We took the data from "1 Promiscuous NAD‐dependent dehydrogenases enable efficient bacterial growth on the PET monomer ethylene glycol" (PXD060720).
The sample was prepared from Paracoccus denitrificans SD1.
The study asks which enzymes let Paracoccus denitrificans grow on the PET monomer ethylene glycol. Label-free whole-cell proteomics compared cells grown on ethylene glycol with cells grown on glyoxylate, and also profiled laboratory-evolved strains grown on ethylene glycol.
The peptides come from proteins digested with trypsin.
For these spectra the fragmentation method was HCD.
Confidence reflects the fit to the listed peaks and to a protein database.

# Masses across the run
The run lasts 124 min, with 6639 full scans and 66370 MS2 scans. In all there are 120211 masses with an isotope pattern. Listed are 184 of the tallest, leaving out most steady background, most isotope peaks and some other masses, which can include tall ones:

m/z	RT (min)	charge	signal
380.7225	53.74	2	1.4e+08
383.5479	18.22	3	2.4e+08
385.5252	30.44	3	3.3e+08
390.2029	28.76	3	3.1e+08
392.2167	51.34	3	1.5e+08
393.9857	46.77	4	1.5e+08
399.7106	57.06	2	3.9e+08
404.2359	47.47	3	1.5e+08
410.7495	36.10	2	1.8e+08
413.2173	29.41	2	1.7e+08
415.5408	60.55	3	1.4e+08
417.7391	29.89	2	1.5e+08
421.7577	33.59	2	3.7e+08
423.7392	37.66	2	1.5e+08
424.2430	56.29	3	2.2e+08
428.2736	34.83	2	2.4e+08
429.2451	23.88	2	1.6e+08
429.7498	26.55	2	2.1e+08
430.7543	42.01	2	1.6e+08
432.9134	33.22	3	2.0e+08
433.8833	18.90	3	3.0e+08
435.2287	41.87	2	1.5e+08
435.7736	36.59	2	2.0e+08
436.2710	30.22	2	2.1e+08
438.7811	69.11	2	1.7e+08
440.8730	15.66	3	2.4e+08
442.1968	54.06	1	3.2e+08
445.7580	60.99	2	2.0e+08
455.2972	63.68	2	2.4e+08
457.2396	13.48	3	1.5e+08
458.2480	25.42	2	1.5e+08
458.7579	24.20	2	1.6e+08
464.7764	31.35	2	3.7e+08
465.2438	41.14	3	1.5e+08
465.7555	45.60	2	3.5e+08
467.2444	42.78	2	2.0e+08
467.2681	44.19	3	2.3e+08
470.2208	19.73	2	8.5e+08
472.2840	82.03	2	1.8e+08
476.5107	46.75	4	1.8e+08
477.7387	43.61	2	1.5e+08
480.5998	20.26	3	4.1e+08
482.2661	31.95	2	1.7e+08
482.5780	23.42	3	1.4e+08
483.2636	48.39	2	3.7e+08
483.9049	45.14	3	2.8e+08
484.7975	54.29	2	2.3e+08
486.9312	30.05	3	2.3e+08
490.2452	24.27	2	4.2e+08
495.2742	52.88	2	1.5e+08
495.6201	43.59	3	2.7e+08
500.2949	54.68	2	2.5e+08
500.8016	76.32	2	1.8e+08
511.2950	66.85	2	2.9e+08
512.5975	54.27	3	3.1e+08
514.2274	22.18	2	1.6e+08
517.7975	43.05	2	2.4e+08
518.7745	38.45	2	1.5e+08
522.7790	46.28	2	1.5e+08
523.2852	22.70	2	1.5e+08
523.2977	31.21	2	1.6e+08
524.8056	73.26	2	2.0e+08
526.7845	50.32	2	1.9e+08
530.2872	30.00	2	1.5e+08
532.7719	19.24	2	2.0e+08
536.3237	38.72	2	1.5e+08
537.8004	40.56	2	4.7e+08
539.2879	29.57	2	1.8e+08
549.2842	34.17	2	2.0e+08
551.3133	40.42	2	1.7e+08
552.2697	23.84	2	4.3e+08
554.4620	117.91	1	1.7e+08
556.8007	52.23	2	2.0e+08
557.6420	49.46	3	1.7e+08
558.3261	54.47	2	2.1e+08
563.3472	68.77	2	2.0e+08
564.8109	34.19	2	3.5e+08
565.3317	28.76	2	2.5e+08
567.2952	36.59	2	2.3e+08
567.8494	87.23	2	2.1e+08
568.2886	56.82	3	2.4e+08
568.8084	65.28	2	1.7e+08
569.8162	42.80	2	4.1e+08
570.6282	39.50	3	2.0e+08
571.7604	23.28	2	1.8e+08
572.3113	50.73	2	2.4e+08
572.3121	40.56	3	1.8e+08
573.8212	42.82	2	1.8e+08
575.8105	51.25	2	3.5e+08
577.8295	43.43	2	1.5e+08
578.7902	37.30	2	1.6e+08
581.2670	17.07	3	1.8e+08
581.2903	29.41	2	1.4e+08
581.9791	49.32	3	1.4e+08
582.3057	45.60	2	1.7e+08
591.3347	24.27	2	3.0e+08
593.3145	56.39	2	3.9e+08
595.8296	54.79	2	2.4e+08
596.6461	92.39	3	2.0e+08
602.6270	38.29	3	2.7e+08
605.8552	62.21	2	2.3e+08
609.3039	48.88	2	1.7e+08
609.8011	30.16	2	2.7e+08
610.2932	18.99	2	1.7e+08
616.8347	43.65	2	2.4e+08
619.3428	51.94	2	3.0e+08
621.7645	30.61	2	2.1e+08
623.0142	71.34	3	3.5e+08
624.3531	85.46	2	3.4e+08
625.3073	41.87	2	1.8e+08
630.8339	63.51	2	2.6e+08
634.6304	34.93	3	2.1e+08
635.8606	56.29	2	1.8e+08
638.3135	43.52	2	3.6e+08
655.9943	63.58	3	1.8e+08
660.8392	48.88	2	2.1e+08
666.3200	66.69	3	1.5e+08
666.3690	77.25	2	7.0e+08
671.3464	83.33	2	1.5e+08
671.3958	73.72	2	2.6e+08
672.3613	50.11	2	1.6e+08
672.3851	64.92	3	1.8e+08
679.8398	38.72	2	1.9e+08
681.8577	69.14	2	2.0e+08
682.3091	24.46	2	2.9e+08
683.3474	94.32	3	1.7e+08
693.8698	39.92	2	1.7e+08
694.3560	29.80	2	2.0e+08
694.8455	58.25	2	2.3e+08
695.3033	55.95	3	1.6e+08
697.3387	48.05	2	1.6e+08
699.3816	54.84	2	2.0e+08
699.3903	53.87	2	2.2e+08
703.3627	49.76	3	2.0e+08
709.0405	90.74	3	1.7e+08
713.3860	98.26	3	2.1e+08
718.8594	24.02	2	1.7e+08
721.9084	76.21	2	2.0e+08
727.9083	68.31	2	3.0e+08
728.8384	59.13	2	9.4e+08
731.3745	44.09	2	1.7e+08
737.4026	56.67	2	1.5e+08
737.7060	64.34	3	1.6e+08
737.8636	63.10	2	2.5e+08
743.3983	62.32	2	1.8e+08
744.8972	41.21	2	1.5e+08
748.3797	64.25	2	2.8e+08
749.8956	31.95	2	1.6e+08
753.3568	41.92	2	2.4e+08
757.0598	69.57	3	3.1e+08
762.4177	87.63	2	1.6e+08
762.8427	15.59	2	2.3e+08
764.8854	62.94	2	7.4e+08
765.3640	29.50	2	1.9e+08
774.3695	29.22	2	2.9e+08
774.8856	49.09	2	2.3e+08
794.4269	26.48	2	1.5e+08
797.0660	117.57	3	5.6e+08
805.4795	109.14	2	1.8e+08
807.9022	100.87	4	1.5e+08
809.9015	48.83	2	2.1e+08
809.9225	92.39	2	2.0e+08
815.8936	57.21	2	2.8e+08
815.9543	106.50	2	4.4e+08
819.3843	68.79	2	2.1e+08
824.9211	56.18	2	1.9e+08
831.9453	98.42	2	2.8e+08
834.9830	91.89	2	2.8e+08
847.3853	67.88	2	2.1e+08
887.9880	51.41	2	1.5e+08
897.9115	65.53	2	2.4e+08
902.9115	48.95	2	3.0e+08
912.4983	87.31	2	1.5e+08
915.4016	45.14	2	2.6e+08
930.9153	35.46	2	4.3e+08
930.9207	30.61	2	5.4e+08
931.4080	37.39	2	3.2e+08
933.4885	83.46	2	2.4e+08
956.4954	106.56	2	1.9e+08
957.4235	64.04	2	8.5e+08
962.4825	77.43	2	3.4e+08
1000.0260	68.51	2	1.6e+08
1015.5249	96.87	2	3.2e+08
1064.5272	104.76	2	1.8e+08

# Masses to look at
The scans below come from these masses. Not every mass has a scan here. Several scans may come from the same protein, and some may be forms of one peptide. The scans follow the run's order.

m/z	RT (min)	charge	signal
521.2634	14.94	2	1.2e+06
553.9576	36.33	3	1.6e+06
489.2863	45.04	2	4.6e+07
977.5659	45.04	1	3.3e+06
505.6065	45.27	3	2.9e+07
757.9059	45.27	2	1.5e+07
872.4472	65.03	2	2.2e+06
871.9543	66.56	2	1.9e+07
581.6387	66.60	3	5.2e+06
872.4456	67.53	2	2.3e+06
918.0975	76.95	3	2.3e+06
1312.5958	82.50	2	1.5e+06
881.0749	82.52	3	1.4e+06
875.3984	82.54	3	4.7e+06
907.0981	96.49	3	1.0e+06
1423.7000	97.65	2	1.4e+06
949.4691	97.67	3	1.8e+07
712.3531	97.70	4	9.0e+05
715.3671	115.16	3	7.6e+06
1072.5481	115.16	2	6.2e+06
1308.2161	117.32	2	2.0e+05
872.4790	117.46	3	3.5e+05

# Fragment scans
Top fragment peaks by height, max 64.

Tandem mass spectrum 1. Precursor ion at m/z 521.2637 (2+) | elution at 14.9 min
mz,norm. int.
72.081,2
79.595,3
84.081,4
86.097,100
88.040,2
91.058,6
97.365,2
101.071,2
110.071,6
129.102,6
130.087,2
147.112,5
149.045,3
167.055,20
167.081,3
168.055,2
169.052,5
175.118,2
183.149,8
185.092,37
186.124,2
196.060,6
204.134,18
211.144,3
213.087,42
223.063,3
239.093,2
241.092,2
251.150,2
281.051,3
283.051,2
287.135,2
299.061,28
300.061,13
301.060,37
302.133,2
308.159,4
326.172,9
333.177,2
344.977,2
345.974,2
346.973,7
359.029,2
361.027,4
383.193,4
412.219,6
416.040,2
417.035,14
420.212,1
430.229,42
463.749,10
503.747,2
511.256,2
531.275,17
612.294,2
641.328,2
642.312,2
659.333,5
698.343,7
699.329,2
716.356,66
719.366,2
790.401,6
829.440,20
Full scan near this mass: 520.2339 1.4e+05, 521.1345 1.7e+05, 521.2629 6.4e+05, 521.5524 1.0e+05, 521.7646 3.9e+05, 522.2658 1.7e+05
Possible peptides:
1. DPIGQTPEGK - 99%
Fragment matches:
147.11: y1 +K
204.13: y2 +G
333.18: y3 +E
430.23: y4 +P
531.28: y5 +T
659.33: y6 +Q
716.36: y7 +G
829.44: y8 +I
463.75: y9^2 +P
213.09: b2 +DP
326.17: b3 +I
383.19: b4 +G
511.26: b5 +Q
612.29: b6 +T
129.10: y1-18
130.09: y1-17
186.12: y2-18
412.22: y4-18
641.33: y6-18
642.31: y6-17
698.34: y7-18
699.33: y7-17
308.16: b3-18
88.04: a1
185.09: a2
183.15: PI-28 internal
211.14: PI internal
287.14: GQT internal
84.08: imm K-17
86.10: imm L/I
101.07: imm Q

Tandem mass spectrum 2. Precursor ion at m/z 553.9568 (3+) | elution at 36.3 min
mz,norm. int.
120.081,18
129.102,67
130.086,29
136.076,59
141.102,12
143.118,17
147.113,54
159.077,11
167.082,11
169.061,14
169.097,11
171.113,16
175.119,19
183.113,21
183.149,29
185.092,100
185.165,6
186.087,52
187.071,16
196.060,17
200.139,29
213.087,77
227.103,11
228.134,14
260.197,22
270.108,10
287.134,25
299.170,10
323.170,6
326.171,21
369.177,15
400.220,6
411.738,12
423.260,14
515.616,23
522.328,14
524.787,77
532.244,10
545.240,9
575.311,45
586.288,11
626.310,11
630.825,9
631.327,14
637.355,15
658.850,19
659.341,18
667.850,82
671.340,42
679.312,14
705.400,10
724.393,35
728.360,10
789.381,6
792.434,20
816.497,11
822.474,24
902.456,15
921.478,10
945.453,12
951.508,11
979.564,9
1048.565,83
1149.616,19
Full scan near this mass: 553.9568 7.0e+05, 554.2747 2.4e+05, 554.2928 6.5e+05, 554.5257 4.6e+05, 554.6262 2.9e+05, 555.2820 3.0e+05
Against scan 1, the neutral mass is about 618.34 Da heavier. Recurring here: scan 1's b2, b3 and y1. Moved by the same mass: scan 1's y2 to 822.47 (y7 here), y3 to 951.51 (y8 here), y4 to 1048.57 (y9 here), y5 to 1149.62 (y10 here).
Possible peptides:
1. DPIGQTPEGKDVYLK - 99%
Fragment matches:
147.11: y1 +K
260.20: y2 +L
423.26: y3 +Y
522.33: y4 +V
637.36: y5 +D
822.47: y7 +GK
411.74: y7^2
951.51: y8 +E
1048.57: y9 +P
524.79: y9^2
1149.62: y10 +T
575.31: y10^2
667.85: y12^2 +GQ
724.39: y13^2 +I
515.62: y14^3 +P
213.09: b2 +DP
326.17: b3 +I
129.10: y1-18
130.09: y1-17
630.83: y11-17^2
658.85: y12-18^2
659.34: y12-17^2
185.09: a2
143.12: IG-28 internal
159.08: EG-28 internal
169.06: EG-18 internal
171.11: IG internal
186.09: GQ internal
187.07: EG internal
227.10: PE internal
287.13: GQT internal
299.17: IGQ internal
400.22: IGQT internal
626.31: PEGKDV internal
136.08: imm Y
631.33: y11-17^2 M+1

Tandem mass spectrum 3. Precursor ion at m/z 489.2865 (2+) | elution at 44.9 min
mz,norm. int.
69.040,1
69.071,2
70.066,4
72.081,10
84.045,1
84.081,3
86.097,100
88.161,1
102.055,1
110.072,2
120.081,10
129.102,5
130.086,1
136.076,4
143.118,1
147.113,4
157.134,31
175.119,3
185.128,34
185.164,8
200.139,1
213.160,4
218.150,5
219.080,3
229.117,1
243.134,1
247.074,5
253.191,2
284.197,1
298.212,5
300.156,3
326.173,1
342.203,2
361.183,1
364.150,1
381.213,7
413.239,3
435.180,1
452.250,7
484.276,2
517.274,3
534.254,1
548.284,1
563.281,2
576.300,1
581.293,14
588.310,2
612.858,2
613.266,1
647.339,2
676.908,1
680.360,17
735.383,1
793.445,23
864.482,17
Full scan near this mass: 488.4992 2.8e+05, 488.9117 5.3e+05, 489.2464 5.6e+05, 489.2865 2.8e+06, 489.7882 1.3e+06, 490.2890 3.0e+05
Possible peptides:
1. IALVEAYAK - 99%
Fragment matches:
147.11: y1 +K
218.15: y2 +A
381.21: y3 +Y
452.25: y4 +A
581.29: y5 +E
680.36: y6 +V
793.45: y7 +L
864.48: y8 +A
185.13: b2 +IA
298.21: b3 +L
129.10: y1-18
130.09: y1-17
200.14: y2-18
563.28: y5-18
157.13: a2
185.16: LV-28 internal
213.16: LV internal
229.12: VE internal
284.20: ALV internal
300.16: VEA internal
342.20: LVE internal
364.15: EAY internal
413.24: ALVE internal
72.08: imm V
84.05: imm E-18
84.08: imm K-17
86.10: imm L/I
102.06: imm E
136.08: imm Y

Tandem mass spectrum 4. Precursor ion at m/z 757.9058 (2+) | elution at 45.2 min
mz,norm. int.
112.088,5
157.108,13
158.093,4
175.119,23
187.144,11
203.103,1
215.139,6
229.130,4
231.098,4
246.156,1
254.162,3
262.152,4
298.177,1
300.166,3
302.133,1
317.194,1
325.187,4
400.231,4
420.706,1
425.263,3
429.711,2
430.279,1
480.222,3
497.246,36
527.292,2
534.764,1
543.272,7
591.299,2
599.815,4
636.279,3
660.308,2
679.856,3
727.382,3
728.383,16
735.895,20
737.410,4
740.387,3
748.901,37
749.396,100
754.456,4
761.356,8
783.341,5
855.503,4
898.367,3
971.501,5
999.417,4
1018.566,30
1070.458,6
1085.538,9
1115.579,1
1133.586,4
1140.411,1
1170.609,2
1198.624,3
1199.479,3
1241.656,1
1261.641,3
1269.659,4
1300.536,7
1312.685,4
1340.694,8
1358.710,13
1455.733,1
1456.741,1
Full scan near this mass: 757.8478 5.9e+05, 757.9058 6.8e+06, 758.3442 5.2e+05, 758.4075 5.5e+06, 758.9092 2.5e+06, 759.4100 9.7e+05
Possible peptides:
1. RPQDYTPLNLAAR - 99%
Fragment matches:
175.12: y1 +R
246.16: y2 +A
317.19: y3 +A
430.28: y4 +L
754.46: y7 +PLN
855.50: y8 +T
1018.57: y9 +Y
1133.59: y10 +D
1261.64: y11 +Q
1358.71: y12 +P
679.86: y12^2
254.16: b2 +RP
497.25: b4 +QD
660.31: b5 +Y
761.36: b6 +T
429.71: b7^2 +P
971.50: b8 +L
1085.54: b9 +N
543.27: b9^2
1198.62: b10 +L
599.82: b10^2
1269.66: b11 +A
1340.69: b12 +A
157.11: y1-18
158.09: y1-17
229.13: y2-17
300.17: y3-17
527.29: y5-17
1115.58: y10-18
480.22: b4-17
420.71: b7-18^2
534.76: b9-17^2
591.30: b10-17^2
1241.66: a11
748.90: precursor-18^2
749.40: precursor-17^2
325.19: PLN internal
112.09: imm R-17

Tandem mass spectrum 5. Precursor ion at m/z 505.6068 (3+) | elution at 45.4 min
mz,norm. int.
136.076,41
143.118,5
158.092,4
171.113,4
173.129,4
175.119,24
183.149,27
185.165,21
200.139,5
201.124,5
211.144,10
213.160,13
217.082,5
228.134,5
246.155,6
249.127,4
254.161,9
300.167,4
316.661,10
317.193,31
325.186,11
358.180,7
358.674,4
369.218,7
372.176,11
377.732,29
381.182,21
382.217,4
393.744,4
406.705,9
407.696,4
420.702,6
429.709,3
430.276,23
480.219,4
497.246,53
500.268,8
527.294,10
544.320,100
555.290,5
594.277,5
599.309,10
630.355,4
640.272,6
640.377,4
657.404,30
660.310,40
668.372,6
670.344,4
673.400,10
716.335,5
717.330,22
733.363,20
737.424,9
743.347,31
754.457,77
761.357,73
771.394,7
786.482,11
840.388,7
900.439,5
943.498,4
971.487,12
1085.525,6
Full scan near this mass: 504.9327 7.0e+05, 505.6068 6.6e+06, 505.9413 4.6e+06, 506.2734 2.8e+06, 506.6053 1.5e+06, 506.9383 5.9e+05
Same neutral mass as scan 4, in a different charge state and at about the same time. Recurring here: that scan's b6, b7^2, b8, y1, y2, y3, y4 and y7.
Possible peptides:
1. RPQDYTPLNLAAR - 99%
Fragment matches:
175.12: y1 +R
246.16: y2 +A
317.19: y3 +A
430.28: y4 +L
544.32: y5 +N
657.40: y6 +L
754.46: y7 +P
377.73: y7^2
254.16: b2 +RP
382.22: b3 +Q
497.25: b4 +D
249.13: b4^2
660.31: b5 +Y
761.36: b6 +T
381.18: b6^2
429.71: b7^2 +P
971.49: b8 +L
158.09: y1-17
300.17: y3-17
527.29: y5-17
640.38: y6-17
737.42: y7-17
369.22: y7-17^2
480.22: b4-17
743.35: b6-18
372.18: b6-18^2
420.70: b7-18^2
733.36: a6
943.50: a8
183.15: PL-28 internal
200.14: LN-28 internal
211.14: PL internal
228.13: LN internal
325.19: PLN internal
136.08: imm Y

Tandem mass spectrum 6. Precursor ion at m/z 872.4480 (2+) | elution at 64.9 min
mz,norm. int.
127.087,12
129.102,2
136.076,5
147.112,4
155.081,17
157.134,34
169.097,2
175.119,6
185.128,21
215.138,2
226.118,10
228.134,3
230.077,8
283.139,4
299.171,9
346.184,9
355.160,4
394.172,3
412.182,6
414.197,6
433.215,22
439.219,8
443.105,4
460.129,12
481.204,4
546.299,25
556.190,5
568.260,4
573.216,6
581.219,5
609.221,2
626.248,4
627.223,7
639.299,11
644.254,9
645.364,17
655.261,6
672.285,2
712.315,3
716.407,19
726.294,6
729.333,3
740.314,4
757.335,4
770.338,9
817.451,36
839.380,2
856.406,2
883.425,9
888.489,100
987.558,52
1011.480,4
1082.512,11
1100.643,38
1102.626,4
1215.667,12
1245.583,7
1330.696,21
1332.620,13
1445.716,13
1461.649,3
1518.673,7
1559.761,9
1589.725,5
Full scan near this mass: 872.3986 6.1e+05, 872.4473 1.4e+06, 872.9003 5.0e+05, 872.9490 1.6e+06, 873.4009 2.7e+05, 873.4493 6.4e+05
Possible peptides:
1. AINDN[Deamidated]DLVATAVLSGNR - 99%
Fragment matches:
175.12: y1 +R
346.18: y3 +GN
433.22: y4 +S
546.30: y5 +L
645.36: y6 +V
716.41: y7 +A
817.45: y8 +T
888.49: y9 +A
987.56: y10 +V
1100.64: y11 +L
1215.67: y12 +D
1330.70: y13 +N[Deamidated]
1445.72: y14 +D
1559.76: y15 +N
185.13: b2 +AI
299.17: b3 +N
414.20: b4 +D
644.25: b6 +N[Deamidated]D
757.34: b7 +L
856.41: b8 +V
627.22: b6-17
740.31: b7-17
839.38: b8-17
157.13: a2
228.13: IN internal
230.08: ND internal
460.13: NDN[Deamidated]D internal

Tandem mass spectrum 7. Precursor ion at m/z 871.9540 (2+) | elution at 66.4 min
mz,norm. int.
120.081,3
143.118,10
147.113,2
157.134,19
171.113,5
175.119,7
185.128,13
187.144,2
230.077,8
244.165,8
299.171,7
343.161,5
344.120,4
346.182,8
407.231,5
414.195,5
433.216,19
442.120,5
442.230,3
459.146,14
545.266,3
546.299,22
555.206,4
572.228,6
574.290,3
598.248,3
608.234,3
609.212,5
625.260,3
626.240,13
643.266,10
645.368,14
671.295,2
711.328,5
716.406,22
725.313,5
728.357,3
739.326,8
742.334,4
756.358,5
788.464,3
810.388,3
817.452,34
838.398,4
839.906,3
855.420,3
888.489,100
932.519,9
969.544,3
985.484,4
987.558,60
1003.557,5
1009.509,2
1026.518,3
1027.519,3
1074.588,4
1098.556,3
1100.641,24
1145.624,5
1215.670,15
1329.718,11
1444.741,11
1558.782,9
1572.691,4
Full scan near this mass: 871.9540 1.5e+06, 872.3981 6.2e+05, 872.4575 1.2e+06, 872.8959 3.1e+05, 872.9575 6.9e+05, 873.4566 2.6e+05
Compared with scan 6, the neutral mass is about 0.99 Da lighter. The peaks in common include that scan's y5, y6, y7, y8, y9, y10, y11 and y12. Shifted by that mass: that scan's b6 to 643.27, b7 to 756.36, b8 to 855.42, y13 to 1329.72, y14 to 1444.74.
Possible peptides:
1. AINDNDLVATAVLSGNR - 99%
Fragment matches:
175.12: y1 +R
346.18: y3 +GN
433.22: y4 +S
546.30: y5 +L
645.37: y6 +V
716.41: y7 +A
817.45: y8 +T
888.49: y9 +A
987.56: y10 +V
1100.64: y11 +L
1215.67: y12 +D
1329.72: y13 +N
1444.74: y14 +D
1558.78: y15 +N
185.13: b2 +AI
299.17: b3 +N
414.20: b4 +D
643.27: b6 +ND
756.36: b7 +L
855.42: b8 +V
969.54: y10-18
625.26: b6-18
626.24: b6-17
739.33: b7-17
838.40: b8-17
157.13: a2
728.36: a7
143.12: VA-28 internal
171.11: VA internal
230.08: ND internal
343.16: IND internal
344.12: NDN internal
442.23: NDLV internal
459.15: NDND internal
Likely co-fragmented peptide: GKNDGIDIAAAPGSTVAAAGSGTVAAITR, 3+, precursor 871.46. Ions: y8 788.46, y10 932.52, y11 1003.56, b11 1026.52, y12 1074.59, y13 1145.62

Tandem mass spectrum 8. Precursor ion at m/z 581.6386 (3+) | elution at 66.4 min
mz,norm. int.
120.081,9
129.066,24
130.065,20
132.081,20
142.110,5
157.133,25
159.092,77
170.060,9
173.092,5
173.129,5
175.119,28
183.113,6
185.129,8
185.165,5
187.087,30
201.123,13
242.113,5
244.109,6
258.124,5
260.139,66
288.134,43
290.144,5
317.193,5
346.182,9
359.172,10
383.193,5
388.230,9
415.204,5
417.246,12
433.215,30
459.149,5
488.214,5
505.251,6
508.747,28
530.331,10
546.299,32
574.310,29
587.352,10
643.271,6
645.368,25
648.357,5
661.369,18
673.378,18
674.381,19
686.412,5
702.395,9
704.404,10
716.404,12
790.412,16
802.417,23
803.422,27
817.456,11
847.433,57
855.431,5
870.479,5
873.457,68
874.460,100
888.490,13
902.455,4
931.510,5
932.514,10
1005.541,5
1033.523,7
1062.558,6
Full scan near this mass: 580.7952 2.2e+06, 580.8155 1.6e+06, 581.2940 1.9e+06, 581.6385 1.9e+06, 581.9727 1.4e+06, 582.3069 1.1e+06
The same neutral mass as scan 7, in a different charge state and at about the same time. Recurring here: scan 7's y1, y3, y4, y5, y6, y7, y8 and y9.
Possible peptides:
1. AINDNDLVATAVLSGNR - 99%
Fragment matches:
175.12: y1 +R
346.18: y3 +GN
433.22: y4 +S
546.30: y5 +L
645.37: y6 +V
716.40: y7 +A
817.46: y8 +T
888.49: y9 +A
185.13: b2 +AI
643.27: b6
415.20: y4-18
870.48: y9-18
157.13: a2
Likely co-fragmented peptide: TWAEVWAAAR, 2+, precursor 580.80. Ions: b2 288.13, y3 317.19, b3 359.17, y4 388.23, b4 488.21, y5 574.31, y6 673.38, y7 802.42, y8 873.46

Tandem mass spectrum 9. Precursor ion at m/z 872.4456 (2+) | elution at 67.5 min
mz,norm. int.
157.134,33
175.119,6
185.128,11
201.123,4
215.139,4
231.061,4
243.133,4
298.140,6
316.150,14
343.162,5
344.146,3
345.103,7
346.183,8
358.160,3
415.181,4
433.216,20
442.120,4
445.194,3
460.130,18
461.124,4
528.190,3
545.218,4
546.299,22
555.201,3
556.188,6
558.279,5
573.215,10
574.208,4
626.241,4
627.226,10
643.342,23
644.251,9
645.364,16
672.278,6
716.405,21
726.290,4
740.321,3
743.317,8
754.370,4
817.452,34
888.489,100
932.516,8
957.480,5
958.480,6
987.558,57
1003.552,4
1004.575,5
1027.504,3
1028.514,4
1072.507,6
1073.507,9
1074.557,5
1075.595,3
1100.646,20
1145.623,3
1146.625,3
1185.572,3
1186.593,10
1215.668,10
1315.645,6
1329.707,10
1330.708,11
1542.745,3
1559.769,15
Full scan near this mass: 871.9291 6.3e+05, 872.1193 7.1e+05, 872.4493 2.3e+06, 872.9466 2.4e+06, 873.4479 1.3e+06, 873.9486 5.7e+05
Same precursor as scan 6, but 3 min later. A modification may sit on another residue here, which would move the fragments between the two sites. Recurring here: scan 6's y6, y7, y8, y9, y10, y11, y12 and y15.
Possible peptides:
1. AIN[Deamidated]DNDLVATAVLSGNR - 95%
Fragment matches:
175.12: y1 +R
346.18: y3 +GN
433.22: y4 +S
546.30: y5 +L
645.36: y6 +V
716.41: y7 +A
817.45: y8 +T
888.49: y9 +A
987.56: y10 +V
1100.65: y11 +L
1215.67: y12 +D
1329.71: y13 +N
1559.77: y15 +N[Deamidated]D
185.13: b2 +AI
415.18: b4 +N[Deamidated]D
644.25: b6 +ND
1542.75: y15-17
626.24: b6-18
627.23: b6-17
157.13: a2
201.12: LS internal
231.06: N[Deamidated]D internal
343.16: NDL internal
344.15: IN[Deamidated]D internal
345.10: N[Deamidated]DN internal
460.13: N[Deamidated]DND internal
1330.71: y13 M+1

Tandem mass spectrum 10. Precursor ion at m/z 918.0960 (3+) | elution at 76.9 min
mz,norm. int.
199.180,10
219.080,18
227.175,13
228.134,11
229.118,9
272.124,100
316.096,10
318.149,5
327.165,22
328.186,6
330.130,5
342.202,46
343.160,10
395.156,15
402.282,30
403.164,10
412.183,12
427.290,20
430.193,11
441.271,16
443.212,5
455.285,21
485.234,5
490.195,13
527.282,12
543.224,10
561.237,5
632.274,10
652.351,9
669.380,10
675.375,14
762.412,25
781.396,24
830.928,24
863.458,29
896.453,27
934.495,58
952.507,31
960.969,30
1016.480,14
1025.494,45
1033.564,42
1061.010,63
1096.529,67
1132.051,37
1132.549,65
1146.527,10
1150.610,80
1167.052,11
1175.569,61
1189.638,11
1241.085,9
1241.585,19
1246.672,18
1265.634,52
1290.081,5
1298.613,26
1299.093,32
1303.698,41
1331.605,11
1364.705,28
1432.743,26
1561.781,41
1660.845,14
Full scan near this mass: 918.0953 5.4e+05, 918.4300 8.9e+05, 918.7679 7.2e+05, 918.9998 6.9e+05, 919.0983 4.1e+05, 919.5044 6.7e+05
Possible peptides:
1. GVDMSAAAEEMVEEGGGVVATSGTDVRK - 99%
Fragment matches:
402.28: y3 +VRK
675.38: y6 +GTD
762.41: y7 +S
863.46: y8 +T
934.50: y9 +A
1033.56: y10 +V
1246.67: y13 +GGV
1303.70: y14 +G
652.35: y14^2
1432.74: y15 +E
1561.78: y16 +E
781.40: y16^2
1660.85: y17 +V
830.93: y17^2
896.45: y18^2 +M
960.97: y19^2 +E
1025.49: y20^2 +E
1061.01: y21^2 +A
1096.53: y22^2 +A
1132.05: y23^2 +A
1175.57: y24^2 +S
1241.09: y25^2 +M
272.12: b3 +GVD
403.16: b4 +M
490.20: b5 +S
561.24: b6 +A
632.27: b7 +A
1016.48: y20-18^2
1167.05: y24-17^2
1290.08: y26-17^2
543.22: b6-18
219.08: MS internal
229.12: VE internal
330.13: AEE internal
343.16: AAAE internal
1132.55: y23^2 M+1
1241.59: y25^2 M+1

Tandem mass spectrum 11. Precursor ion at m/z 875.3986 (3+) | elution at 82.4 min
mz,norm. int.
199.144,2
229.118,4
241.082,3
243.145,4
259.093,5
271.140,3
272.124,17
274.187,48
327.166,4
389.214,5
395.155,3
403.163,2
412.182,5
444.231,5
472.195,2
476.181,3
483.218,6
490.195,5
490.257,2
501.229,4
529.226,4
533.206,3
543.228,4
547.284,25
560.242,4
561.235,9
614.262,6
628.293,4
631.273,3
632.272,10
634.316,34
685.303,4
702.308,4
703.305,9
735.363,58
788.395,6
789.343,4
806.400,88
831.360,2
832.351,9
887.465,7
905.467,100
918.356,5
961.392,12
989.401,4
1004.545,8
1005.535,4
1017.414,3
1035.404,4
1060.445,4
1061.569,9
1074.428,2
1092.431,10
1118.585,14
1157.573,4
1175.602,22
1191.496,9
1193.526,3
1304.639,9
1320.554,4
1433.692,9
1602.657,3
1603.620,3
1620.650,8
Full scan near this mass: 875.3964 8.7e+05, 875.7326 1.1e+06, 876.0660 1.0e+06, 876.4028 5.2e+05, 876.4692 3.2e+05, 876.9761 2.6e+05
Relative to scan 10, this peptide measures about 128.09 Da lighter. The peaks in common include scan 10's b3, b4, b5, b6 and b7. Moved by the same mass: scan 10's y3 to 274.19 (y2 here), y6 to 547.28 (y5 here), y7 to 634.32 (y6 here), y8 to 735.36 (y7 here), y9 to 806.40 (y8 here).
Possible peptides:
1. GVDMSAAAEEMVEEGGGVVATSGTDVR - 99%
Fragment matches:
274.19: y2 +VR
389.21: y3 +D
490.26: y4 +T
547.28: y5 +G
634.32: y6 +S
735.36: y7 +T
806.40: y8 +A
905.47: y9 +V
1004.55: y10 +V
1061.57: y11 +G
1118.59: y12 +G
1175.60: y13 +G
1304.64: y14 +E
1433.69: y15 +E
272.12: b3 +GVD
403.16: b4 +M
490.20: b5 +S
561.24: b6 +A
632.27: b7 +A
703.31: b8 +A
832.35: b9 +E
961.39: b10 +E
1092.43: b11 +M
1191.50: b12 +V
1320.55: b13 +E
1620.65: b17
788.40: y8-18
887.47: y9-18
444.23: y9-18^2
1157.57: y13-18
543.23: b6-18
614.26: b7-18
685.30: b8-18
1074.43: b11-18
1602.66: b17-18
199.14: VV internal
229.12: VE internal
241.08: EE-18 internal
259.09: EE internal
271.14: GGGV internal

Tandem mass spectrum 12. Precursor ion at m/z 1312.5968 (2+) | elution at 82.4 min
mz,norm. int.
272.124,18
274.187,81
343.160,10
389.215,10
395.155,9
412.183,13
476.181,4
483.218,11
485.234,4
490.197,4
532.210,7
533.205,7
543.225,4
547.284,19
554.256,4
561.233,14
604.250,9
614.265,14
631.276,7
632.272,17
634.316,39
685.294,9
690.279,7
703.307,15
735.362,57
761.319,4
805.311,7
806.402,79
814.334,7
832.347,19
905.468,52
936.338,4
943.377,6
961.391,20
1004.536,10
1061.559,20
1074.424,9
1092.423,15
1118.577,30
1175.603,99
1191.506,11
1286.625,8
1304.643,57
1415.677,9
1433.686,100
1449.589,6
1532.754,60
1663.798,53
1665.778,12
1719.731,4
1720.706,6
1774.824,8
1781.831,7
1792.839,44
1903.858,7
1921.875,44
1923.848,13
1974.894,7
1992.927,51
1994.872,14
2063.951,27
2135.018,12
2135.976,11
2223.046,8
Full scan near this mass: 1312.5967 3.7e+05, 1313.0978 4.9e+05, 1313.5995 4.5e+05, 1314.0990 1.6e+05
Same neutral mass as scan 11, at another charge and at about the same time. Recurring here: scan 11's y8, y9, y10, y11, y12, y13, y14 and y15.
Possible peptides:
1. GVDMSAAAEEMVEEGGGVVATSGTDVR - 99%
Fragment matches:
274.19: y2 +VR
389.22: y3 +D
547.28: y5 +GT
634.32: y6 +S
735.36: y7 +T
806.40: y8 +A
905.47: y9 +V
1004.54: y10 +V
1061.56: y11 +G
1118.58: y12 +G
1175.60: y13 +G
1304.64: y14 +E
1433.69: y15 +E
1532.75: y16 +V
1663.80: y17 +M
1792.84: y18 +E
1921.88: y19 +E
1992.93: y20 +A
2063.95: y21 +A
272.12: b3 +GVD
490.20: b5 +MS
561.23: b6 +A
632.27: b7 +A
703.31: b8 +A
832.35: b9 +E
961.39: b10 +E
1092.42: b11 +M
1191.51: b12 +V
1449.59: b14 +EE
1719.73: b18
1286.63: y14-18
1415.68: y15-18
1774.82: y18-18
1903.86: y19-18
1974.89: y20-18
543.23: b6-18
614.27: b7-18
685.29: b8-18
814.33: b9-18
943.38: b10-18
1074.42: b11-18
343.16: AAAE internal

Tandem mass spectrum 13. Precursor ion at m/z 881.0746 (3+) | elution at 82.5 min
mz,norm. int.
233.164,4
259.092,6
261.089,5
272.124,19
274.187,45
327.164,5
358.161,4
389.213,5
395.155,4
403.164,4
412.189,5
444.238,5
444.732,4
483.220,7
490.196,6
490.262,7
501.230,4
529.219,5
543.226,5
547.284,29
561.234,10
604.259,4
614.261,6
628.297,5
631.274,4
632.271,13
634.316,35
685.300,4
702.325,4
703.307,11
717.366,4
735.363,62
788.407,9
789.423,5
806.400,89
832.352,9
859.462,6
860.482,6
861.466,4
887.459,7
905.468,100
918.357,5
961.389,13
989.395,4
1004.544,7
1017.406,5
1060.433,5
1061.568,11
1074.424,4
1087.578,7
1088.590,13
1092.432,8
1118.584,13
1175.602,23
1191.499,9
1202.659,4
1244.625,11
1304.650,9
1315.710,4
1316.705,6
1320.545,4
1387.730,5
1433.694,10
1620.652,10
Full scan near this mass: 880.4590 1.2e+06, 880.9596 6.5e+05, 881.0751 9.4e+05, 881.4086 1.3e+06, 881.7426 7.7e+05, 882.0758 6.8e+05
Possible peptides:
1. GVDMSAAAEEM[Oxidation]VEEGGGVVATSGTDVR with an M+1 precursor - 90%
Fragment matches:
274.19: y2 +VR
389.21: y3 +D
490.26: y4 +T
547.28: y5 +G
634.32: y6 +S
735.36: y7 +T
806.40: y8 +A
905.47: y9 +V
1004.54: y10 +V
1061.57: y11 +G
1118.58: y12 +G
1175.60: y13 +G
1304.65: y14 +E
1433.69: y15 +E
272.12: b3 +GVD
403.16: b4 +M
490.20: b5 +S
561.23: b6 +A
632.27: b7 +A
703.31: b8 +A
832.35: b9 +E
961.39: b10 +E
887.46: y9-18
444.24: y9-18^2
543.23: b6-18
614.26: b7-18
685.30: b8-18
259.09: EE internal
358.16: VEE internal

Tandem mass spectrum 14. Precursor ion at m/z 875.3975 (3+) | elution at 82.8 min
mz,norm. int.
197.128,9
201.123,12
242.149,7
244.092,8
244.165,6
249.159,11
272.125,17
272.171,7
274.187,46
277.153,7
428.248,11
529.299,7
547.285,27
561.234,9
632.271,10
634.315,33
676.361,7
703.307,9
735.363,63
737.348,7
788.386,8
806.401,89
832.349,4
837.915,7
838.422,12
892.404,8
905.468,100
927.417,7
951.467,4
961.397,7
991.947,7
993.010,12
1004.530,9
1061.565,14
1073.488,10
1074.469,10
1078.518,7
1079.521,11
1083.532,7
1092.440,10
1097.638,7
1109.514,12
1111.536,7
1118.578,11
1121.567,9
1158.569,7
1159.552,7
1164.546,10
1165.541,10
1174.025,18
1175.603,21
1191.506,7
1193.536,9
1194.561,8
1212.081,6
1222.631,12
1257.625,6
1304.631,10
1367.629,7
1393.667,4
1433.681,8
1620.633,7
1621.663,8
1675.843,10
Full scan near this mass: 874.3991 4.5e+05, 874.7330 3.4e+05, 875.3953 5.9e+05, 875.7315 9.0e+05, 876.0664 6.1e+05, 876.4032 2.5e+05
Same precursor as scan 11 and at about the same time. The peaks in common include that scan's y8, y9, y10, y11, y12, y13, y14 and y15.
Possible peptides:
1. GVDMSAAAEEMVEEGGGVVATSGTDVR - 99%
Fragment matches:
274.19: y2 +VR
547.29: y5 +GTD
634.32: y6 +S
735.36: y7 +T
806.40: y8 +A
905.47: y9 +V
1004.53: y10 +V
1061.57: y11 +G
1118.58: y12 +G
1175.60: y13 +G
1304.63: y14 +E
1433.68: y15 +E
272.13: b3 +GVD
561.23: b6 +MSA
632.27: b7 +A
703.31: b8 +A
832.35: b9 +E
961.40: b10 +E
1092.44: b11 +M
1191.51: b12 +V
1620.63: b17
788.39: y8-18
1158.57: y13-17
244.09: EGG internal

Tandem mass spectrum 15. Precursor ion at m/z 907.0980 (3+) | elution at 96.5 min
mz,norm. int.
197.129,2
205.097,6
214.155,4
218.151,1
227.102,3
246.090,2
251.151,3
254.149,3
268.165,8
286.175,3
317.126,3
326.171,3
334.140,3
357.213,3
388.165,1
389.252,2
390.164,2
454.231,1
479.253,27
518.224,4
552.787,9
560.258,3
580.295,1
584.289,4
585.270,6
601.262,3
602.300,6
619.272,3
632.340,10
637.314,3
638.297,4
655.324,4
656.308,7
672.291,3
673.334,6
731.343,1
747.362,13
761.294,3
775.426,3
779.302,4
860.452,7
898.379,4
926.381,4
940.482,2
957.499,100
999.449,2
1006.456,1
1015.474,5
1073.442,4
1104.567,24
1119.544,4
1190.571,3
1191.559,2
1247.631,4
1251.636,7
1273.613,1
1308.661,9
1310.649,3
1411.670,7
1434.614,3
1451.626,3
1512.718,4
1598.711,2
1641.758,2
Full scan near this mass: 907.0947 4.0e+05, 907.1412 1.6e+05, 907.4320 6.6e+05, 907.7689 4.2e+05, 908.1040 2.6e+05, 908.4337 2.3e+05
Possible peptides:
1. ATIANMAP[+15.9949]EYGATCGFFPIDNETLR with an M+1 precursor - 90%
Fragment matches:
389.25: y3 +TLR
632.34: y5 +NE
747.36: y6 +D
860.45: y7 +I
957.50: y8 +P
479.25: y8^2
1104.57: y9 +F
552.79: y9^2
1251.64: y10 +F
1308.66: y11 +G
1411.67: y12 +C
1512.72: y13 +T
286.18: b3 +ATI
357.21: b4 +A
602.30: b6 +NM
673.33: b7 +A
940.48: y8-17
268.17: b3-18
454.23: b5-17
584.29: b6-18
585.27: b6-17
655.32: b7-18
656.31: b7-17
205.10: GF internal
246.09: NM internal
317.13: ANM internal
326.17: PID internal
388.17: ANMA internal

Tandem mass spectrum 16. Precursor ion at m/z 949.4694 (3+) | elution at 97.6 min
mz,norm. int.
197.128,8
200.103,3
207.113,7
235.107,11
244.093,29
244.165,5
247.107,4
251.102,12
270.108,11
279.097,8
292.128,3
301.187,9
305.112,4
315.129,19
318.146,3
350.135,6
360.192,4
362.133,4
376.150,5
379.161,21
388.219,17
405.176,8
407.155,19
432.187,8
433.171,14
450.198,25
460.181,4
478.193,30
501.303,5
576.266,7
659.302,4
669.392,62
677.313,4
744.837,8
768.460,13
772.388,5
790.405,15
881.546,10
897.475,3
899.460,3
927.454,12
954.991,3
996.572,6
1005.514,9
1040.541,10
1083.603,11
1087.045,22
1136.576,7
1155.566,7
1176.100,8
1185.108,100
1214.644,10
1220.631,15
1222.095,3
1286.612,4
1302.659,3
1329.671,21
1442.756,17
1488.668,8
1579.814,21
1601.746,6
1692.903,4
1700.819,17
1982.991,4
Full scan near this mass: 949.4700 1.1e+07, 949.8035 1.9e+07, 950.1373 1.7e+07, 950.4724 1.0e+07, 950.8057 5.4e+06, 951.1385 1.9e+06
Possible peptides:
1. GADYAPVYTDTLHLDMSDIVPAISGPK - 99%
Fragment matches:
244.17: y2 +PK
301.19: y3 +G
388.22: y4 +S
501.30: y5 +I
669.39: y7 +PA
768.46: y8 +V
881.55: y9 +I
996.57: y10 +D
1083.60: y11 +S
1214.64: y12 +M
1329.67: y13 +D
1442.76: y14 +L
1579.81: y15 +H
790.41: y15^2
1692.90: y16 +L
897.48: y17^2 +T
954.99: y18^2 +D
1005.51: y19^2 +T
1087.05: y20^2 +Y
1136.58: y21^2 +V
1185.11: y22^2 +P
1220.63: y23^2 +A
244.09: b3 +GAD
407.16: b4 +Y
478.19: b5 +A
1176.10: y22-18^2
460.18: b5-18
379.16: a4
450.20: a5
197.13: PV internal
207.11: YA-28 internal
235.11: YA internal
251.10: DY-28 internal
279.10: DY internal
350.14: ADY internal
360.19: PVY internal
576.27: PVYTD internal
677.31: PVYTDT internal

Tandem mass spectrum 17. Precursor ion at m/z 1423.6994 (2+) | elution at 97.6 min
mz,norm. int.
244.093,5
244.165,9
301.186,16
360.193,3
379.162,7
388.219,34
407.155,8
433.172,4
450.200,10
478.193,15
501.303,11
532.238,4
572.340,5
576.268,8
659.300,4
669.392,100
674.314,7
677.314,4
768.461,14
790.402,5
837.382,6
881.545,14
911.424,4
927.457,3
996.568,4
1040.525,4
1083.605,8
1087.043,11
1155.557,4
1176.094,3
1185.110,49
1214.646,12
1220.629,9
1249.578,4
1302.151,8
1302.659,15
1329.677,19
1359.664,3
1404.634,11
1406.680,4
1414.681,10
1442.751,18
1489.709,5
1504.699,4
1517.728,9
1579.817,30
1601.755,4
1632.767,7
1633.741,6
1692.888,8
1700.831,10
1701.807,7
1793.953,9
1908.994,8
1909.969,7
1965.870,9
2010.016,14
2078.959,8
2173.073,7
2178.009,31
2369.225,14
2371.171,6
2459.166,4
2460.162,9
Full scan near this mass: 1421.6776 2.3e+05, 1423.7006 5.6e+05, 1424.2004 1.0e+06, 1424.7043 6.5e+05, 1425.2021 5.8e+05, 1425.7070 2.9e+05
The same neutral mass as scan 16, in a different charge state and at about the same time. Shared peaks include scan 16's y13, y14, y15, y15^2, y16, y20^2, y22^2 and y23^2.
Possible peptides:
1. GADYAPVYTDTLHLDMSDIVPAISGPK - 99%
Fragment matches:
244.17: y2 +PK
301.19: y3 +G
388.22: y4 +S
501.30: y5 +I
572.34: y6 +A
669.39: y7 +P
768.46: y8 +V
881.55: y9 +I
996.57: y10 +D
1083.61: y11 +S
1214.65: y12 +M
1329.68: y13 +D
1442.75: y14 +L
1579.82: y15 +H
790.40: y15^2
1692.89: y16 +L
1793.95: y17 +T
1908.99: y18 +D
2010.02: y19 +T
2173.07: y20 +Y
1087.04: y20^2
2369.23: y22 +PV
1185.11: y22^2
1220.63: y23^2 +A
1302.15: y24^2 +Y
1359.66: y25^2 +D
244.09: b3 +GAD
407.16: b4 +Y
478.19: b5 +A
674.31: b7 +PV
837.38: b8 +Y
1404.63: b13
1517.73: b14 +L
1632.77: b15 +D
1965.87: b18 +MSD
2078.96: b19 +I
2178.01: b20 +V
2459.17: b23 +PAI
1176.09: y22-18^2
1249.58: b12-18
379.16: a4
450.20: a5
1414.68: precursor-18^2
360.19: PVY internal
576.27: PVYTD internal
677.31: PVYTDT internal
1302.66: y24^2 M+1
2460.16: b23 M+1

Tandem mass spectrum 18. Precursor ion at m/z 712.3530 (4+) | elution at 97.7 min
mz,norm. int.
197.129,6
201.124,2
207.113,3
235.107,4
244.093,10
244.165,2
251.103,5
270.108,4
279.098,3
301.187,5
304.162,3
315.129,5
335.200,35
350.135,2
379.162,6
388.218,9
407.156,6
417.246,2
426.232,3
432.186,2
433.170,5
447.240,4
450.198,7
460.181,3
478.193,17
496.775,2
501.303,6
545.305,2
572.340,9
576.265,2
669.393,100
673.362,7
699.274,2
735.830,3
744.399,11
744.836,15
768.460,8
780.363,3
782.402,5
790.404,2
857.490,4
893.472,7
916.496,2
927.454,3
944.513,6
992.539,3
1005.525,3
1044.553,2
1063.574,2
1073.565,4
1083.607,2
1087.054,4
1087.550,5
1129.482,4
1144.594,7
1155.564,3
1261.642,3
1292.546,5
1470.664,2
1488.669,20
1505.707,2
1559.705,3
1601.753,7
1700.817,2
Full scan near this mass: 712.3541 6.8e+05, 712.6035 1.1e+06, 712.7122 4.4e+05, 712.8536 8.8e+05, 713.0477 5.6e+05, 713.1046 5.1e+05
The same neutral mass as scan 17, at another charge and at about the same time. The peaks in common include that scan's y4, y5, y6, y7, y8, y11, y15^2 and y20^2.
Possible peptides:
1. GADYAPVYTDTLHLDMSDIVPAISGPK - 99%
Fragment matches:
244.17: y2 +PK
301.19: y3 +G
388.22: y4 +S
501.30: y5 +I
572.34: y6 +A
669.39: y7 +P
335.20: y7^2
768.46: y8 +V
1083.61: y11 +SDI
790.40: y15^2
1087.05: y20^2
244.09: b3 +GAD
407.16: b4 +Y
478.19: b5 +A
460.18: b5-18
379.16: a4
450.20: a5
197.13: PV internal
201.12: IS internal
207.11: YA-28 internal
235.11: YA internal
251.10: DY-28 internal
279.10: DY internal
350.14: ADY internal
426.23: PAISG internal
576.27: PVYTD internal
1087.55: y20^2 M+1

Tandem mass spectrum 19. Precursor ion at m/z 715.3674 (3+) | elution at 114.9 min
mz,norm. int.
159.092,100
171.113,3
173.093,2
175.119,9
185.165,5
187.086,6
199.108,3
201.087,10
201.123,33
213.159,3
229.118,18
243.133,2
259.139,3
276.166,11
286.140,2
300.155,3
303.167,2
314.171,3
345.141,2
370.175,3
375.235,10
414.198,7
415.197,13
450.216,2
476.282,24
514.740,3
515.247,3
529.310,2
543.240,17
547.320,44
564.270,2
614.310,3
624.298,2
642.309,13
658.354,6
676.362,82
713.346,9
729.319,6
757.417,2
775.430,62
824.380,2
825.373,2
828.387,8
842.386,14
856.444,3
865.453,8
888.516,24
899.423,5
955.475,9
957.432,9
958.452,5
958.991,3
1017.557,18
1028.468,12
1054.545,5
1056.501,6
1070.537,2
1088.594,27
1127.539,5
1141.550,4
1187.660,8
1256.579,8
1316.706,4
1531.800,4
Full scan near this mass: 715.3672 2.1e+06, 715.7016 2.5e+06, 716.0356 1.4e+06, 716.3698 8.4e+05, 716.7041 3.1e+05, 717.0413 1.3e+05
Possible peptides:
1. DIWPTSQEVAELVEATVTR - 99%
Fragment matches:
175.12: y1 +R
276.17: y2 +T
375.24: y3 +V
476.28: y4 +T
547.32: y5 +A
676.36: y6 +E
775.43: y7 +V
888.52: y8 +L
1017.56: y9 +E
1088.59: y10 +A
1187.66: y11 +V
1316.71: y12 +E
1531.80: y14 +SQ
865.45: y16^2 +PT
229.12: b2 +DI
415.20: b3 +W
828.39: b7
957.43: b8 +E
1056.50: b9 +V
1127.54: b10 +A
1256.58: b11 +E
259.14: y2-17
529.31: y5-18
658.35: y6-18
757.42: y7-18
856.44: y16-18^2
201.12: a2
171.11: VA internal
173.09: AT internal
185.17: LV-28 internal
199.11: PT internal
201.09: AE internal
213.16: LV internal
243.13: EL internal
286.14: PTS internal
300.16: EVA internal
314.17: AEL internal
345.14: SQE internal
414.20: PTSQ internal
543.24: PTSQE internal
642.31: PTSQEV internal
159.09: imm W

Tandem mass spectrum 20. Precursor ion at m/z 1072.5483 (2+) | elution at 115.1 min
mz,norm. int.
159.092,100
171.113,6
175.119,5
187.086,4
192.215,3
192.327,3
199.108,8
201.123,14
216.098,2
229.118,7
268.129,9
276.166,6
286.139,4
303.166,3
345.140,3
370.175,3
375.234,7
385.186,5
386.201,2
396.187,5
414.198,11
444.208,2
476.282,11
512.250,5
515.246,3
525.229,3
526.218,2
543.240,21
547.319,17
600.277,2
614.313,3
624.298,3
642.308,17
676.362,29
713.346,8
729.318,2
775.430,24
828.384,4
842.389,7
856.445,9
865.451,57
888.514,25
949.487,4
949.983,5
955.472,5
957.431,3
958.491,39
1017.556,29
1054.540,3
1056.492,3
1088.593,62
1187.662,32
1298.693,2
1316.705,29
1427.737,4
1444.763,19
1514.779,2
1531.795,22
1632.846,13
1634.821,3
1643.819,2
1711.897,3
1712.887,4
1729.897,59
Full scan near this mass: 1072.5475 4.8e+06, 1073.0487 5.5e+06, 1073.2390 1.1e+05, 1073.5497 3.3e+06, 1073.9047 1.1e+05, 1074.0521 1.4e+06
The same neutral mass as scan 19, in a different charge state and at about the same time. Shared peaks include that scan's y7, y8, y9, y10, y11, y12, y14 and y16^2.
Possible peptides:
1. DIWPTSQEVAELVEATVTR - 99%
Fragment matches:
175.12: y1 +R
276.17: y2 +T
375.23: y3 +V
476.28: y4 +T
547.32: y5 +A
676.36: y6 +E
775.43: y7 +V
888.51: y8 +L
1017.56: y9 +E
1088.59: y10 +A
1187.66: y11 +V
1316.71: y12 +E
1444.76: y13 +Q
1531.80: y14 +S
1632.85: y15 +T
1729.90: y16 +P
865.45: y16^2
958.49: y17^2 +W
229.12: b2 +DI
512.25: b4 +WP
828.38: b7 +TSQ
957.43: b8 +E
1056.49: b9 +V
1298.69: y12-18
1427.74: y13-17
1514.78: y14-17
1711.90: y16-18
856.45: y16-18^2
949.49: y17-18^2
949.98: y17-17^2
201.12: a2
171.11: VA internal
199.11: PT internal
216.10: SQ internal
268.13: PTS-18 internal
286.14: PTS internal
345.14: SQE internal
385.19: WPT internal
414.20: PTSQ internal
444.21: SQEV internal
543.24: PTSQE internal
642.31: PTSQEV internal
159.09: imm W
1712.89: y16-18 M+1

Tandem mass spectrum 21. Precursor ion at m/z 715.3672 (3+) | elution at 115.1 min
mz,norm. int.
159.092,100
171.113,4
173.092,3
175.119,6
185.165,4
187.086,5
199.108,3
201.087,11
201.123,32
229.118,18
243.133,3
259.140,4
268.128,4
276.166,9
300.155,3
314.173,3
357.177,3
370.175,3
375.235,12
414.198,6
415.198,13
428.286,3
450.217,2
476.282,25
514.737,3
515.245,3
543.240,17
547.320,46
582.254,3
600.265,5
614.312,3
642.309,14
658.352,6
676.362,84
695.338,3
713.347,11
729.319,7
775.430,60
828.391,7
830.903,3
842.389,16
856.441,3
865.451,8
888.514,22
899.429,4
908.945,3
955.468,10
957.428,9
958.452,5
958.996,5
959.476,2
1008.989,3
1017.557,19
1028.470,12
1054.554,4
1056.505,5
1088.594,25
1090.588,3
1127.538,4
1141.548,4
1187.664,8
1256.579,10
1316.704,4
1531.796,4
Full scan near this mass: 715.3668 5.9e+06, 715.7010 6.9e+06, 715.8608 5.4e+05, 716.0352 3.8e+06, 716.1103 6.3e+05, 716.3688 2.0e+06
Same precursor as scan 19 and at about the same time. Recurring here: that scan's y7, y8, y9, y10, y11, y12, y14 and y16^2.
Possible peptides:
1. DIWPTSQEVAELVEATVTR - 99%
Fragment matches:
175.12: y1 +R
276.17: y2 +T
375.24: y3 +V
476.28: y4 +T
547.32: y5 +A
676.36: y6 +E
775.43: y7 +V
888.51: y8 +L
1017.56: y9 +E
1088.59: y10 +A
1187.66: y11 +V
1316.70: y12 +E
1531.80: y14 +SQ
865.45: y16^2 +PT
229.12: b2 +DI
415.20: b3 +W
828.39: b7
957.43: b8 +E
1056.51: b9 +V
1127.54: b10 +A
1256.58: b11 +E
259.14: y2-17
658.35: y6-18
856.44: y16-18^2
201.12: a2
171.11: VA internal
173.09: AT internal
199.11: PT internal
201.09: AE internal
243.13: EL internal
300.16: EVA internal
314.17: AEL internal
357.18: QEV internal
414.20: PTSQ internal
543.24: PTSQE internal
642.31: PTSQEV internal
159.09: imm W

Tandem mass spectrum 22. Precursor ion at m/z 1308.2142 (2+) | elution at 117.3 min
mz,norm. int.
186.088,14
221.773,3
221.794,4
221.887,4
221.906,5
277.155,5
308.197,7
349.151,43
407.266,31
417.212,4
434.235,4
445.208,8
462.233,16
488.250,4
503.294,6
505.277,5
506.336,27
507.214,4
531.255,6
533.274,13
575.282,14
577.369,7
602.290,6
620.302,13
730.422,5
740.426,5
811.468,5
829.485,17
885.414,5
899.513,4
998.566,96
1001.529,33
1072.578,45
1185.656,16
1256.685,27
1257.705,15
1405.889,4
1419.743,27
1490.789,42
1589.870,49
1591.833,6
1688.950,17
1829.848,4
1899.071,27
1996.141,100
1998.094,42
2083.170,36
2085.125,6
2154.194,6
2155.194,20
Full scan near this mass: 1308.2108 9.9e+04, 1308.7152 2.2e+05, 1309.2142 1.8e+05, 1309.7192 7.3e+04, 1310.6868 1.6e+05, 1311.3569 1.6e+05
Possible peptides:
1. ANYLASPPLVVAYAIAGDVNINLTR - 99%
Fragment matches:
503.29: y4
730.42: y6 +NI
829.49: y7 +V
1001.53: y9 +GD
1072.58: y10 +A
1185.66: y11 +I
1256.69: y12 +A
1419.74: y13 +Y
1490.79: y14 +A
1589.87: y15 +V
1688.95: y16 +V
1899.07: y18 +PL
1996.14: y19 +P
998.57: y19^2
2083.17: y20 +S
2154.19: y21 +A
186.09: b2 +AN
349.15: b3 +Y
462.23: b4 +L
533.27: b5 +A
620.30: b6 +S
811.47: y7-18
445.21: b4-17
602.29: b6-18
505.28: a5
277.16: YL internal
308.20: PPL internal
407.27: PPLV internal
506.34: PPLVV internal
577.37: PPLVVA internal

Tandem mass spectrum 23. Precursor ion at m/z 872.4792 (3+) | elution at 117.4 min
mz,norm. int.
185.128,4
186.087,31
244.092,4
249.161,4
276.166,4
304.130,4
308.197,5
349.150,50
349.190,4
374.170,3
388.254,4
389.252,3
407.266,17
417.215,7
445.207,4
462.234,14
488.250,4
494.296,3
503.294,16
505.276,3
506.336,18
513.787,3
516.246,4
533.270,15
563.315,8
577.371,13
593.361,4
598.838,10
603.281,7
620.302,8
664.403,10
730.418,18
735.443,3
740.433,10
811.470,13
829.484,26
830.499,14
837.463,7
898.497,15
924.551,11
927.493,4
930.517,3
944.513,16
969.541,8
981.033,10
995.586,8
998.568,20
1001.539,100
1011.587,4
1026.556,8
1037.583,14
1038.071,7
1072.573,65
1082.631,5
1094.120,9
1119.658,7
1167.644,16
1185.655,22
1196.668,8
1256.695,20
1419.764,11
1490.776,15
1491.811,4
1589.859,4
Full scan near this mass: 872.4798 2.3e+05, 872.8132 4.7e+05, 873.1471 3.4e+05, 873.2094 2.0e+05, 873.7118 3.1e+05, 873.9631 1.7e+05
Same neutral mass as scan 22, in a different charge state and at about the same time. The peaks in common include scan 22's y9, y10, y11, y12, y13, y14, y15 and y19^2.
Possible peptides:
1. ANYLASPPLVVAYAIAGDVNINLTR - 99%
Fragment matches:
276.17: y2 +TR
389.25: y3 +L
503.29: y4 +N
730.42: y6 +NI
829.48: y7 +V
944.51: y8 +D
1001.54: y9 +G
1072.57: y10 +A
1185.66: y11 +I
1256.70: y12 +A
1419.76: y13 +Y
1490.78: y14 +A
1589.86: y15 +V
998.57: y19^2
186.09: b2 +AN
349.15: b3 +Y
462.23: b4 +L
533.27: b5 +A
620.30: b6 +S
927.49: b9 +PPL
1026.56: b10 +V
1196.67: b12 +VA
811.47: y7-18
1167.64: y11-18
445.21: b4-17
516.25: b5-17
603.28: b6-17
505.28: a5
185.13: LA internal
244.09: AGD internal
308.20: PPL internal
407.27: PPLV internal
506.34: PPLVV internal
577.37: PPLVVA internal

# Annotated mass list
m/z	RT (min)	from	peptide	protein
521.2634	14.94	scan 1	DPIGQTPEGK	Aconitate hydratase (A1BA21)
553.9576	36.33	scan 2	DPIGQTPEGKDVYLK	Aconitate hydratase (A1BA21)
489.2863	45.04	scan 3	IALVEAYAK	Aconitate hydratase (A1BA21)
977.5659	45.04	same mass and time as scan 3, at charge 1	IALVEAYAK	Aconitate hydratase (A1BA21)
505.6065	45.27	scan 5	RPQDYTPLNLAAR	Aconitate hydratase (A1BA21)
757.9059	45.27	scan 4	RPQDYTPLNLAAR	Aconitate hydratase (A1BA21)
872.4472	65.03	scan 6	AINDN[Deamidated]DLVATAVLSGNR	Aconitate hydratase (A1BA21)
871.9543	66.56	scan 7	AINDNDLVATAVLSGNR	Aconitate hydratase (A1BA21)
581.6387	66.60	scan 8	AINDNDLVATAVLSGNR	Aconitate hydratase (A1BA21)
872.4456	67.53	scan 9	AIN[Deamidated]DNDLVATAVLSGNR	Aconitate hydratase (A1BA21)
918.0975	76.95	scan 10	GVDMSAAAEEMVEEGGGVVATSGTDVRK	Aconitate hydratase (A1BA21)
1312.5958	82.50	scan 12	GVDMSAAAEEMVEEGGGVVATSGTDVR	Aconitate hydratase (A1BA21)
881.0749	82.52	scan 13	GVDMSAAAEEM[Oxidation]VEEGGGVVATSGTDVR with an M+1 precursor	Aconitate hydratase (A1BA21)
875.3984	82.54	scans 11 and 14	GVDMSAAAEEMVEEGGGVVATSGTDVR	Aconitate hydratase (A1BA21)
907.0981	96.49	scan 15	ATIANMAP[+15.9949]EYGATCGFFPIDNETLR with an M+1 precursor	Aconitate hydratase (A1BA21)
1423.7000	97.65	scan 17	GADYAPVYTDTLHLDMSDIVPAISGPK	Aconitate hydratase (A1BA21)
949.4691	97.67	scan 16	GADYAPVYTDTLHLDMSDIVPAISGPK	Aconitate hydratase (A1BA21)
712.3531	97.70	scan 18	GADYAPVYTDTLHLDMSDIVPAISGPK	Aconitate hydratase (A1BA21)
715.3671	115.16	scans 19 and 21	DIWPTSQEVAELVEATVTR	Aconitate hydratase (A1BA21)
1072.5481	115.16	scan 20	DIWPTSQEVAELVEATVTR	Aconitate hydratase (A1BA21)
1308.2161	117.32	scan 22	ANYLASPPLVVAYAIAGDVNINLTR	Aconitate hydratase (A1BA21)
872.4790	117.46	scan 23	ANYLASPPLVVAYAIAGDVNINLTR	Aconitate hydratase (A1BA21)

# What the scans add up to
- Scans 1, 2, 3, 4, 5, 6, 7, 8, 9, 10, 11, 12, 13, 14, 15, 16, 17, 18, 19, 20, 21, 22 and 23: 11 peptides of Aconitate hydratase (Pden_4301, A1BA21). These scans cover residues 308-332, 344-352, 359-398, 409-436, 544-560 and 572-630 of its 919 residues.